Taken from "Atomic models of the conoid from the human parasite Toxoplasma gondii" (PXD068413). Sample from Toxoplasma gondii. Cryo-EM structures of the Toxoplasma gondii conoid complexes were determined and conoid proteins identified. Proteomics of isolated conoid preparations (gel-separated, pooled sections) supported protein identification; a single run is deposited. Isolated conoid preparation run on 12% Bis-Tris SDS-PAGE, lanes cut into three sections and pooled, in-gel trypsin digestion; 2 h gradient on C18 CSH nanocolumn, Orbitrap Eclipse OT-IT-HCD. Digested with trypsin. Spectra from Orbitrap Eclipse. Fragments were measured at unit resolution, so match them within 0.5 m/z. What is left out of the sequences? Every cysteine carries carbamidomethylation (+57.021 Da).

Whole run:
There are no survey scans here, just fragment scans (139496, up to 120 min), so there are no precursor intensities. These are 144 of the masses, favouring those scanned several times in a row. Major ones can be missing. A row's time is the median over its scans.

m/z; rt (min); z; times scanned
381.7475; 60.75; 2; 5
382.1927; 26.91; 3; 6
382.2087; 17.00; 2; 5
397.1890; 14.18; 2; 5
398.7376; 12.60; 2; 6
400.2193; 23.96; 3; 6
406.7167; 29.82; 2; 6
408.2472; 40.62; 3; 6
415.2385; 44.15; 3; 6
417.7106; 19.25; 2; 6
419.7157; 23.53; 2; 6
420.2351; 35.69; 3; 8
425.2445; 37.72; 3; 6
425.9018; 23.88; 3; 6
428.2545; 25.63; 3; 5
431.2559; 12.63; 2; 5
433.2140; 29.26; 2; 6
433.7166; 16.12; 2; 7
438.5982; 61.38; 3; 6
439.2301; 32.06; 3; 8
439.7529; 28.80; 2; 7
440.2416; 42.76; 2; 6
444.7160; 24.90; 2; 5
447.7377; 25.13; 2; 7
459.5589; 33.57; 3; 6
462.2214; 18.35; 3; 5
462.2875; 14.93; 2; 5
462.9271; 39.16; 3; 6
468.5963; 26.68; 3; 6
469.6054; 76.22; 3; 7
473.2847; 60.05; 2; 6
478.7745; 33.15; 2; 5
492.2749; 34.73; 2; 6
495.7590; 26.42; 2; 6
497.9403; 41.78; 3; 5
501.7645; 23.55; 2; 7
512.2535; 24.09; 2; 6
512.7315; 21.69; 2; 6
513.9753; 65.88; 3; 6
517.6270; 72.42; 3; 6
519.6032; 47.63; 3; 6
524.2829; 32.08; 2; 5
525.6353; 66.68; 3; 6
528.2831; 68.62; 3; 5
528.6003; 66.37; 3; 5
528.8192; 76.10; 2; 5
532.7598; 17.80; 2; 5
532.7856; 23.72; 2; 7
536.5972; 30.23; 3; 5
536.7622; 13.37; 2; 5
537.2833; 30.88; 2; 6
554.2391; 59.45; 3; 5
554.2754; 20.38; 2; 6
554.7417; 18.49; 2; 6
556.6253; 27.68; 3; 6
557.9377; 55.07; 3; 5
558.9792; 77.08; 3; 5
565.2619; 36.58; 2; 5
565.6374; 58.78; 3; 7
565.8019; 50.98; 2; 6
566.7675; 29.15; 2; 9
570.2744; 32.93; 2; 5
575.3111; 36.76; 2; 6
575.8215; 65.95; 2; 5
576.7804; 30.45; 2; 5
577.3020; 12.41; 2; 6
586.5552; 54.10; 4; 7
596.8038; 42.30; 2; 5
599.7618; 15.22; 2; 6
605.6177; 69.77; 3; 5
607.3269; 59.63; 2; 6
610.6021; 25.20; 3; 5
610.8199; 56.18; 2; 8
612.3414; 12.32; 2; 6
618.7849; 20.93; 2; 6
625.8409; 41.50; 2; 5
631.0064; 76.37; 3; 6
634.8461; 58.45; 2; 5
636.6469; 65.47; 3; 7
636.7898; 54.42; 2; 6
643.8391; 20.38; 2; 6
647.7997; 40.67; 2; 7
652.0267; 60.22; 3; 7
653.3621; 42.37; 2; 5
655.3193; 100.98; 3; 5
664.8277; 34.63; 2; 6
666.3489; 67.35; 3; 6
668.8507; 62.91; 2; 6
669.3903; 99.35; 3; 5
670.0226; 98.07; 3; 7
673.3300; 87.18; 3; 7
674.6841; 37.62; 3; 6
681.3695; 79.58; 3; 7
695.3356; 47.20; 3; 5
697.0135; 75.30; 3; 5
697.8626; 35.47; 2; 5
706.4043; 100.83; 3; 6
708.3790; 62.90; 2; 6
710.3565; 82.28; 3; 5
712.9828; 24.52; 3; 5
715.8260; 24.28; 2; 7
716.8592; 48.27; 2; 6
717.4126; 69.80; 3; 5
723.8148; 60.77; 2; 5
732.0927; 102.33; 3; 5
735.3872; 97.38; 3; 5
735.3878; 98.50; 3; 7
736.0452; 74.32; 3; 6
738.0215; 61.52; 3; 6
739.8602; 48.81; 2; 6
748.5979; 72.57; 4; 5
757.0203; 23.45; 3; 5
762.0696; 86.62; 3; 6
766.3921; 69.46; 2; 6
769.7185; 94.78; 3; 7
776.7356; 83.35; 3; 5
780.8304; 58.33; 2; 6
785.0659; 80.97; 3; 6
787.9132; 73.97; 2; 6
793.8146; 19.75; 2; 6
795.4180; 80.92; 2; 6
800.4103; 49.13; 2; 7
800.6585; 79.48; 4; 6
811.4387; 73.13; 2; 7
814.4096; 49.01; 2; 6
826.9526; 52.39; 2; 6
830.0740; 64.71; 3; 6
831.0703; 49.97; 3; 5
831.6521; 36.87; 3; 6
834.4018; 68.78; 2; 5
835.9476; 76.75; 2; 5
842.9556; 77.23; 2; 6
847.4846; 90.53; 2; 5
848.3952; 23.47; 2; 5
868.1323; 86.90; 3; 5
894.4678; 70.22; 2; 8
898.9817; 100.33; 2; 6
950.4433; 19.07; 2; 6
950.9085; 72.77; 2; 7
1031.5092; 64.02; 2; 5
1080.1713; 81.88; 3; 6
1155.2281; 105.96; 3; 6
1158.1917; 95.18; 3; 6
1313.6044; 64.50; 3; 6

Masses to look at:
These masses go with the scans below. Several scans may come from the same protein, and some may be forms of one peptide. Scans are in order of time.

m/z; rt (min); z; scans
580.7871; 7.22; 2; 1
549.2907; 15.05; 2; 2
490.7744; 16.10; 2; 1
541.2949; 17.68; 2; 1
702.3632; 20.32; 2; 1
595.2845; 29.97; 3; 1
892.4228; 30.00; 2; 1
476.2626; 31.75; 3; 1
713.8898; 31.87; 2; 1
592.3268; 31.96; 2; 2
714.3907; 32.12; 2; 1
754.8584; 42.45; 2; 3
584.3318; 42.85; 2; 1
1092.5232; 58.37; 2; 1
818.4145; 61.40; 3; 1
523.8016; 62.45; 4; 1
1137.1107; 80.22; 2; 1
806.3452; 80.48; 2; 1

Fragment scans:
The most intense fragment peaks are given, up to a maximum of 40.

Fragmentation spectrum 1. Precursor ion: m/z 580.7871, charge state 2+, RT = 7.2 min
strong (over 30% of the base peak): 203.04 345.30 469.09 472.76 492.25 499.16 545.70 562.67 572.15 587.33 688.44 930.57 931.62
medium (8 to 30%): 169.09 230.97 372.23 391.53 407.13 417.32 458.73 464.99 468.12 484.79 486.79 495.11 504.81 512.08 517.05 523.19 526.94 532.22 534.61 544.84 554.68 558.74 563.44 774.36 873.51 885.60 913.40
Proposed peptide: TEGGQTGIQNR (prob. 99%)
Assigned peaks:
  417.32 y3
  587.33 y5
  688.44 y6
  873.51 y8
  930.57 y9
  230.97 b2
  345.30 b4
  203.04 a2
  572.15 parent-H2O^2
  931.62 y9 isotope

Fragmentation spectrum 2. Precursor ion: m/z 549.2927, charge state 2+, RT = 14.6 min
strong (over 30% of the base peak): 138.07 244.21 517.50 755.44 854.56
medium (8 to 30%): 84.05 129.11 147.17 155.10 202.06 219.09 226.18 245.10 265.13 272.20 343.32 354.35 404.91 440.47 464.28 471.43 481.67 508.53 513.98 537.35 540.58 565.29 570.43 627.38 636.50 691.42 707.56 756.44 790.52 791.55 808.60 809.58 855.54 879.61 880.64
Proposed peptide: AM[+15.9949]ATHVQVPK (prob. 99%)
Assigned peaks:
  147.17 y1
  244.21 y2
  343.32 y3
  471.43 y4
  570.43 y5
  707.56 y6
  354.35 y6^2
  808.60 y7
  404.91 y7^2
  879.61 y8
  440.47 y8^2
  513.98 y9^2
  219.09 b2
  627.38 b6
  755.44 b7
  854.56 b8
  129.11 y1-H2O
  226.18 y2-H2O
  790.52 y7-H2O
  272.20 b3-H2O
  540.58 parent-H2O^2
  756.44 b7 isotope
  809.58 y7 isotope
  855.54 b8 isotope
  880.64 y8 isotope

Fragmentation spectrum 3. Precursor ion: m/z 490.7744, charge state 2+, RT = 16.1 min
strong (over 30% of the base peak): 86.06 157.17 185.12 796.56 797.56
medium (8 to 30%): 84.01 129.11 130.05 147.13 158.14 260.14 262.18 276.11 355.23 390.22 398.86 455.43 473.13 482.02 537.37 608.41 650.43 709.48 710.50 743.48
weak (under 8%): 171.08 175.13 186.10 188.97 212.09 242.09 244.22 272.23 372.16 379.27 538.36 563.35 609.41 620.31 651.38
Proposed peptide: ALSTAFKDK (prob. 99%)
Assigned peaks:
  147.13 y1
  262.18 y2
  390.22 y3
  537.37 y4
  608.41 y5
  709.48 y6
  796.56 y7
  398.86 y7^2
  455.43 y8^2
  185.12 b2
  272.23 b3
  129.11 y1-H2O
  157.17 a2
  563.35 a6
  355.23 b4-H2O or y6^2
  482.02 parent-H2O^2
  86.06 immonium L/I
  538.36 y4 isotope
  609.41 y5 isotope
  710.50 y6 isotope
  797.56 y7 isotope

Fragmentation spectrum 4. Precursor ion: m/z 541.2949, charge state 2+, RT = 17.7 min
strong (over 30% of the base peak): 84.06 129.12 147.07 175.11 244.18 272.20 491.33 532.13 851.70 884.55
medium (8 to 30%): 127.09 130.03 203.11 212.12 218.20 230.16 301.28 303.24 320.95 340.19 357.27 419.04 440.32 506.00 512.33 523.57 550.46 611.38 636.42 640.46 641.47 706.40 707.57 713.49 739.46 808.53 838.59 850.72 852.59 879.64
Compared with scan 2, the neutral mass is about 16.00 Da lighter. Shared peaks include scan 2's y1, y2, y6, y7, y8 and y8^2. Moved by the same mass, divided by the ion's charge: that scan's b2 to 203.11, b6 to 611.38, b7 to 739.46, b8 to 838.59, y9^2 to 506.00.
Proposed peptide: AMATHVQVPK (prob. 99%)
Assigned peaks:
  147.07 y1
  244.18 y2
  707.57 y6
  808.53 y7
  879.64 y8
  440.32 y8^2
  506.00 y9^2
  203.11 b2
  512.33 b5
  611.38 b6
  739.46 b7
  838.59 b8
  129.12 y1-H2O
  357.27 b4-H2O
  175.11 a2
  532.13 parent-H2O^2

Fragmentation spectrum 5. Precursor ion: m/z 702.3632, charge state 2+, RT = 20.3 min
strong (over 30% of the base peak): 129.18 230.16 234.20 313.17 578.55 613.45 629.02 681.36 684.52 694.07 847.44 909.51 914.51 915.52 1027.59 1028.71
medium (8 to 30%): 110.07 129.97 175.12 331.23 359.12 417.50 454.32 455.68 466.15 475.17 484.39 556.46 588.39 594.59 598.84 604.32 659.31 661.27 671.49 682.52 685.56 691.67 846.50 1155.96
Proposed peptide: FTKLDADEHLSK (prob. 99%)
Assigned peaks:
  234.20 y2
  484.39 y4
  613.45 y5
  914.51 y8
  1027.59 y9
  578.55 y10^2
  629.02 y11^2
  129.18 y1-H2O
  359.12 b3-H2O
  588.39 b5-NH3
  659.31 b6-NH3
  110.07 immonium H
  915.52 y8 isotope
  1028.71 y9 isotope

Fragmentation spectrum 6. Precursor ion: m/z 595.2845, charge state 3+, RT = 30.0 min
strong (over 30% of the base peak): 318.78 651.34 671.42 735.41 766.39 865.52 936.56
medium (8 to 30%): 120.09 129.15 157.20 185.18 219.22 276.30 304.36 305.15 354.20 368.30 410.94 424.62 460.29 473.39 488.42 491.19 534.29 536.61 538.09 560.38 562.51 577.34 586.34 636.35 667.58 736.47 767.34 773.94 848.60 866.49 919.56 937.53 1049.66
Proposed peptide: M[+15.9949]KGM[+15.9949]VGVLAVDCGESAK (prob. 99%)
Assigned peaks:
  305.15 y3
  491.19 y5
  651.34 y6
  766.39 y7
  865.52 y8
  936.56 y9
  1049.66 y10
  276.30 b2
  636.35 b6
  318.78 b6^2
  735.41 b7
  368.30 b7^2
  848.60 b8
  919.56 b9
  129.15 y1-H2O
  473.39 y5-H2O
  120.09 a1
  736.47 b7 isotope
  767.34 y7 isotope
  866.49 y8 isotope
  937.53 y9 isotope

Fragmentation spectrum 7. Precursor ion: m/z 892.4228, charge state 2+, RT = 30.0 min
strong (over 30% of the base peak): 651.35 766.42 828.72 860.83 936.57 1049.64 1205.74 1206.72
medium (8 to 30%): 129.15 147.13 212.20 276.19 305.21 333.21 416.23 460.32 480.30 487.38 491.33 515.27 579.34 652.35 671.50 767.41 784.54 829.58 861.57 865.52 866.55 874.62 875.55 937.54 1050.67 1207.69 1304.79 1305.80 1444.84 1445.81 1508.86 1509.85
Same neutral mass as scan 6, at another charge and at about the same time. Shared peaks include scan 6's b2, y5, y6, y7, y8, y9 and y10.
Proposed peptide: M[+15.9949]KGM[+15.9949]VGVLAVDCGESAK (prob. 99%)
Assigned peaks:
  147.13 y1
  491.33 y5
  651.35 y6
  766.42 y7
  865.52 y8
  936.57 y9
  1049.64 y10
  1205.74 y12
  1304.79 y13
  1508.86 y15
  276.19 b2
  333.21 b3
  480.30 b4
  579.34 b5
  129.15 y1-H2O
  305.21 y3 or a3
  652.35 y6 isotope
  767.41 y7 isotope
  866.55 y8 isotope
  937.54 y9 isotope
  1050.67 y10 isotope
  1206.72 y12 isotope
  1305.80 y13 isotope
  1509.85 y15 isotope

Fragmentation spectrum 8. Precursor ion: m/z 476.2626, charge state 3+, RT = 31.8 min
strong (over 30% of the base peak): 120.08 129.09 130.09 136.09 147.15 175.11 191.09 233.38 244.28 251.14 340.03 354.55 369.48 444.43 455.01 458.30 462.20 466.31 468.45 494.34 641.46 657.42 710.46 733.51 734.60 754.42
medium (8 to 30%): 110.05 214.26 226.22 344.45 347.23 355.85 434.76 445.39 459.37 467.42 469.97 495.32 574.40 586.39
Proposed peptide: DKLHLVM[+15.9949]INAEK (prob. 90%)
Assigned peaks:
  147.15 y1
  347.23 y3
  574.40 y5
  244.28 b2
  494.34 b4
  129.09 y1-H2O
  226.22 b2-H2O
  110.05 immonium H
  495.32 b4 isotope

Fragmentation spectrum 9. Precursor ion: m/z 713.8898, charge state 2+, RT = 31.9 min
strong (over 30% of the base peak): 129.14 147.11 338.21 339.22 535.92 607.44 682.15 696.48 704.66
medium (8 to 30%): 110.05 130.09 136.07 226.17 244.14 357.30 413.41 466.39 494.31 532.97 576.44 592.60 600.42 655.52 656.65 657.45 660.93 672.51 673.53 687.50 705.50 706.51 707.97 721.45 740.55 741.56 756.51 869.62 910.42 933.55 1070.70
Same neutral mass as scan 8, in a different charge state and at about the same time. The peaks in common include that scan's b2, b4 and y1.
Proposed peptide: DKLHLVM[+15.9949]INAEK (prob. 99%)
Assigned peaks:
  147.11 y1
  721.45 y6
  933.55 y8
  1070.70 y9
  535.92 y9^2
  592.60 y10^2
  656.65 y11^2
  244.14 b2
  357.30 b3
  494.31 b4
  607.44 b5
  706.51 b6
  576.44 b10^2
  129.14 y1-H2O
  226.17 b2-H2O
  466.39 a4
  704.66 parent-H2O^2
  110.05 immonium H

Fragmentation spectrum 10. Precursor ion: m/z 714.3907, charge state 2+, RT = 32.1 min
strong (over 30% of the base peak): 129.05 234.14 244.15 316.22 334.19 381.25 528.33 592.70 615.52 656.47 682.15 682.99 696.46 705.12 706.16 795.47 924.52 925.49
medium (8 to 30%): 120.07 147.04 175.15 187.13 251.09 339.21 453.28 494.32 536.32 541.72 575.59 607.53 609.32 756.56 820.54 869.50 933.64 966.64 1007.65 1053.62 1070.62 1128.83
Proposed peptide: DKLHLVM[+15.9949]INAEK selected as M+1 (prob. 99%)
Assigned peaks:
  147.04 y1
  820.54 y7
  933.64 y8
  1070.62 y9
  592.70 y10^2
  656.47 y11^2
  244.15 b2
  494.32 b4
  607.53 b5
  966.64 b8
  129.05 y1-H2O
  1053.62 y9-NH3
  339.21 b3-H2O
  705.12 parent-H2O^2

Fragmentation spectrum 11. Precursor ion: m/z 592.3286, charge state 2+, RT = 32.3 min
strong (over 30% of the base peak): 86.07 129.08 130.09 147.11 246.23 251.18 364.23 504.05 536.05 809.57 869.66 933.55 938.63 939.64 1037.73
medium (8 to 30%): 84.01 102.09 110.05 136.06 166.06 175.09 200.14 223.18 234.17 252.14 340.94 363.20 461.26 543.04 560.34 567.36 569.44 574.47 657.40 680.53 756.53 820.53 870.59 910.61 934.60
Relative to scan 9, this peptide measures about 243.12 Da lighter. The peaks in common include that scan's y1, y8 and y9^2. Moved by the same mass: scan 9's b4 to 251.18 (b2 here), b5 to 364.23 (b3 here).
Proposed peptide: LHLVM[+15.9949]INAEK (prob. 99%)
Assigned peaks:
  147.11 y1
  461.26 y4
  574.47 y5
  820.53 y7
  933.55 y8
  536.05 y9^2
  251.18 b2
  364.23 b3
  129.08 y1-H2O
  234.17 b2-NH3
  223.18 a2
  110.05 immonium H
  934.60 y8 isotope

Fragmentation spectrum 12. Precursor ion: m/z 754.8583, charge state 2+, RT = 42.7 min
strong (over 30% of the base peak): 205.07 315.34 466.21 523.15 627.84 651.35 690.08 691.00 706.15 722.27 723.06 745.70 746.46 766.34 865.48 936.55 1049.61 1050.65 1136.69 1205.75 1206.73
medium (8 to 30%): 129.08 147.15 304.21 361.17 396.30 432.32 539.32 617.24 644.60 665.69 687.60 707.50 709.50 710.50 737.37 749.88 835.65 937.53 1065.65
Compared with scan 7, the neutral mass is about 275.13 Da lighter. The peaks in common include that scan's y1, y6, y7, y8, y9, y10 and y12. Shifted by that mass: scan 7's b4 to 205.07 (b2 here), b5 to 304.21 (b3 here).
Proposed peptide: GM[+15.9949]VGVLAVDCGESAK (prob. 99%)
Assigned peaks:
  147.15 y1
  651.35 y6
  766.34 y7
  865.48 y8
  936.55 y9
  1049.61 y10
  1205.75 y12
  205.07 b2
  304.21 b3
  361.17 b4
  432.32 a5
  745.70 parent-H2O^2
  937.53 y9 isotope
  1050.65 y10 isotope

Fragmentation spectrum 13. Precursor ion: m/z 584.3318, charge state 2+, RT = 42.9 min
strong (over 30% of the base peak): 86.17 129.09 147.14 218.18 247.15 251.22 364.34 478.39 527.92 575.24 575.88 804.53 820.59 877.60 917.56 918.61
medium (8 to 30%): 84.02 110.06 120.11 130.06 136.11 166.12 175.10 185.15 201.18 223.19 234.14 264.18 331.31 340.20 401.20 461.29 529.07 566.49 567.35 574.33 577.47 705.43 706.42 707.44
Compared with scan 11, this peptide measures about 15.99 Da lighter. The peaks in common include that scan's b2, b3, y1, y4 and y5. Shifted by that mass, divided by the ion's charge: scan 11's y7 to 804.53, y8 to 917.56, y9^2 to 527.92.
Proposed peptide: LHLVMINAEK (prob. 98%)
Assigned peaks:
  147.14 y1
  461.29 y4
  574.33 y5
  705.43 y6
  804.53 y7
  917.56 y8
  527.92 y9^2
  251.22 b2
  364.34 b3
  129.09 y1-H2O
  234.14 b2-NH3
  223.19 a2
  575.24 parent-H2O^2
  110.06 immonium H
  918.61 y8 isotope

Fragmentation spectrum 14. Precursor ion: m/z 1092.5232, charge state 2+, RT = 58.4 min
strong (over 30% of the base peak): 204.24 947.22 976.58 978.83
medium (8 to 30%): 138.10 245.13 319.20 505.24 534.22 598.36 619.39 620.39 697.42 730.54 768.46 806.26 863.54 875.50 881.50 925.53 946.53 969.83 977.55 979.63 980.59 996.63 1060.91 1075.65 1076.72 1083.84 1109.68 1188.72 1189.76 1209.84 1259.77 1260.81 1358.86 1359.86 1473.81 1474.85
Proposed peptide: IDPM[+15.9949]THDVALVTQQNWDGK (prob. 99%)
Assigned peaks:
  204.24 y2
  319.20 y3
  505.24 y4
  619.39 y5
  875.50 y7
  976.58 y8
  1075.65 y9
  1188.72 y10
  1259.77 y11
  1358.86 y12
  1473.81 y13
  806.26 y14^2
  978.83 y17^2
  925.53 b8
  996.63 b9
  1109.68 b10
  1083.84 parent-H2O^2
  620.39 y5 isotope
  977.55 y8 isotope
  1076.72 y9 isotope
  1189.76 y10 isotope
  1260.81 y11 isotope
  1359.86 y12 isotope
  1474.85 y13 isotope

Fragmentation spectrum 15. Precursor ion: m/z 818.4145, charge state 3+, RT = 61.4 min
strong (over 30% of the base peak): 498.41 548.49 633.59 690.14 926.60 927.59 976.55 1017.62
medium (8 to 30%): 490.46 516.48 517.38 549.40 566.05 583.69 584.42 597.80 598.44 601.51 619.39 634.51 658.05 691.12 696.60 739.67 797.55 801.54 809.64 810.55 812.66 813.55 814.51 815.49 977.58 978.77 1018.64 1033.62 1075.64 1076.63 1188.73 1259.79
Compared with scan 14, the neutral mass is about 269.19 Da heavier. Recurring here: that scan's y5, y8, y9, y10 and y11.
Proposed peptide: IRIDPM[+15.9949]THDVALVTQQNWDGK (prob. 90%)
Assigned peaks:
  619.39 y5
  976.55 y8
  1075.64 y9
  1188.73 y10
  1259.79 y11
  498.41 b4
  548.49 b9^2
  597.80 b10^2
  633.59 b11^2
  690.14 b12^2
  739.67 b13^2
  812.66 parent-H2O^3
  977.58 y8 isotope
  1076.63 y9 isotope

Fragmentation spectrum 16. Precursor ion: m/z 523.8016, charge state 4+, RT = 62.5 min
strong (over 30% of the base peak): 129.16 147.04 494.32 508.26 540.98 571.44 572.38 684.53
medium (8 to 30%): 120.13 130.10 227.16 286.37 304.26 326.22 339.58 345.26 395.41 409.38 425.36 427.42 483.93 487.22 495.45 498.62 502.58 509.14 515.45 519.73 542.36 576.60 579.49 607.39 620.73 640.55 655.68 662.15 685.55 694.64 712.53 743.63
Against scan 9, this peptide measures about 665.41 Da heavier. Shared peaks include that scan's b4, b5, b10^2 and y1.
Proposed peptide: DKLHLVM[+15.9949]INAEKLPEVVK (prob. 99%)
Assigned peaks:
  147.04 y1
  345.26 y3
  571.44 y5
  286.37 y5^2
  684.53 y6
  620.73 y11^2
  743.63 y13^2
  494.32 b4
  607.39 b5
  304.26 b5^2
  427.42 b7^2
  483.93 b8^2
  540.98 b9^2
  576.60 b10^2
  508.26 b13^3
  129.16 y1-H2O
  227.16 b2-NH3
  579.49 y15^3 or a5
  519.73 parent-H2O^4
  572.38 y5 isotope
  685.55 y6 isotope

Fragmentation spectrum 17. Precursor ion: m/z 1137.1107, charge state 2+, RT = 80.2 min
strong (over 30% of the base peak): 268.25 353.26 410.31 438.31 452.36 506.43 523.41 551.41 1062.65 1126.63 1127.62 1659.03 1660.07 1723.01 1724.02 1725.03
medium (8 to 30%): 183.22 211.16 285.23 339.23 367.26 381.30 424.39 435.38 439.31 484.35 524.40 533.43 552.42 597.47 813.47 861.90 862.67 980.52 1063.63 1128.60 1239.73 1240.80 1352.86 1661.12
Proposed peptide: AVGPLIPSSVIIPTDM[+15.9949]KDFEK (prob. 90%)
Assigned peaks:
  813.47 y6
  1126.63 y9
  1239.73 y10
  1352.86 y11
  1723.01 y15
  861.90 y15^2
  438.31 b5
  551.41 b6
  211.16 b3-NH3
  533.43 b6-H2O
  410.31 a5
  523.41 a6
  439.31 b5 isotope
  552.42 b6 isotope
  1127.62 y9 isotope
  1240.80 y10 isotope
  1724.02 y15 isotope

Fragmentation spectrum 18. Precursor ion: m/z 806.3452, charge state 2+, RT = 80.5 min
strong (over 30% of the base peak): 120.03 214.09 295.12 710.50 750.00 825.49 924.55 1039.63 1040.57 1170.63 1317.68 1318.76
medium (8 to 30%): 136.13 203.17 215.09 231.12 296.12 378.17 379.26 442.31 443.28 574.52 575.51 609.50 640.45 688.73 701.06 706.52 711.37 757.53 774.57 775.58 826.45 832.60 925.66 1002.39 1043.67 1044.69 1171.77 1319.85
Proposed peptide: FM[+15.9949]FMDVDTETGFR (prob. 99%)
Assigned peaks:
  379.26 y3
  609.50 y5
  710.50 y6
  825.49 y7
  924.55 y8
  1039.63 y9
  1170.63 y10
  1317.68 y11
  295.12 b2
  442.31 b3
  711.37 y6 isotope
  826.45 y7 isotope
  925.66 y8 isotope
  1171.77 y10 isotope

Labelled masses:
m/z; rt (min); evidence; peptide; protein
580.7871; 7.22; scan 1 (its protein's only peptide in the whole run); TEGGQTGIQNR; Zinc finger, C3HC4 type (RING finger) domain-containing protein (S8GB95) (rests on one peptide)
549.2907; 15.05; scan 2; AM[+15.9949]ATHVQVPK; Thioredoxin, putative (A0A125YN61)
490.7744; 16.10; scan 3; ALSTAFKDK; Thioredoxin, putative (A0A125YN61)
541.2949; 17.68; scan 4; AMATHVQVPK; Thioredoxin, putative (A0A125YN61)
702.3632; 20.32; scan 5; FTKLDADEHLSK; Thioredoxin, putative (A0A125YN61)
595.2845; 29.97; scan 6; M[+15.9949]KGM[+15.9949]VGVLAVDCGESAK; Thioredoxin, putative (A0A125YN61)
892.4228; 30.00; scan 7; M[+15.9949]KGM[+15.9949]VGVLAVDCGESAK; Thioredoxin, putative (A0A125YN61)
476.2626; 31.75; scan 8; DKLHLVM[+15.9949]INAEK; Thioredoxin, putative (A0A125YN61)
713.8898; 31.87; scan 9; DKLHLVM[+15.9949]INAEK; Thioredoxin, putative (A0A125YN61)
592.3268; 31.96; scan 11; LHLVM[+15.9949]INAEK; Thioredoxin, putative (A0A125YN61)
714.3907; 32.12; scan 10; DKLHLVM[+15.9949]INAEK selected as M+1; Thioredoxin, putative (A0A125YN61)
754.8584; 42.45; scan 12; GM[+15.9949]VGVLAVDCGESAK; Thioredoxin, putative (A0A125YN61)
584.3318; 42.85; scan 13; LHLVMINAEK; Thioredoxin, putative (A0A125YN61)
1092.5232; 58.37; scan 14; IDPM[+15.9949]THDVALVTQQNWDGK; Thioredoxin, putative (A0A125YN61)
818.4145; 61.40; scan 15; IRIDPM[+15.9949]THDVALVTQQNWDGK; Thioredoxin, putative (A0A125YN61)
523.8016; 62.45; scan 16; DKLHLVM[+15.9949]INAEKLPEVVK; Thioredoxin, putative (A0A125YN61)
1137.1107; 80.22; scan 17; AVGPLIPSSVIIPTDM[+15.9949]KDFEK; Thioredoxin, putative (A0A125YN61)
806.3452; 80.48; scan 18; FM[+15.9949]FMDVDTETGFR; Thioredoxin, putative (A0A125YN61)

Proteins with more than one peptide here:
- Scans 2, 3, 4, 5, 6, 7, 8, 9, 10, 11, 12, 13, 14, 15, 16, 17 and 18: 12 peptides of Thioredoxin, putative (TGME49_209950, A0A125YN61). These scans cover residues 26-46, 83-99, 137-167, 183-207, 332-344 and 366-377 of its 424 residues.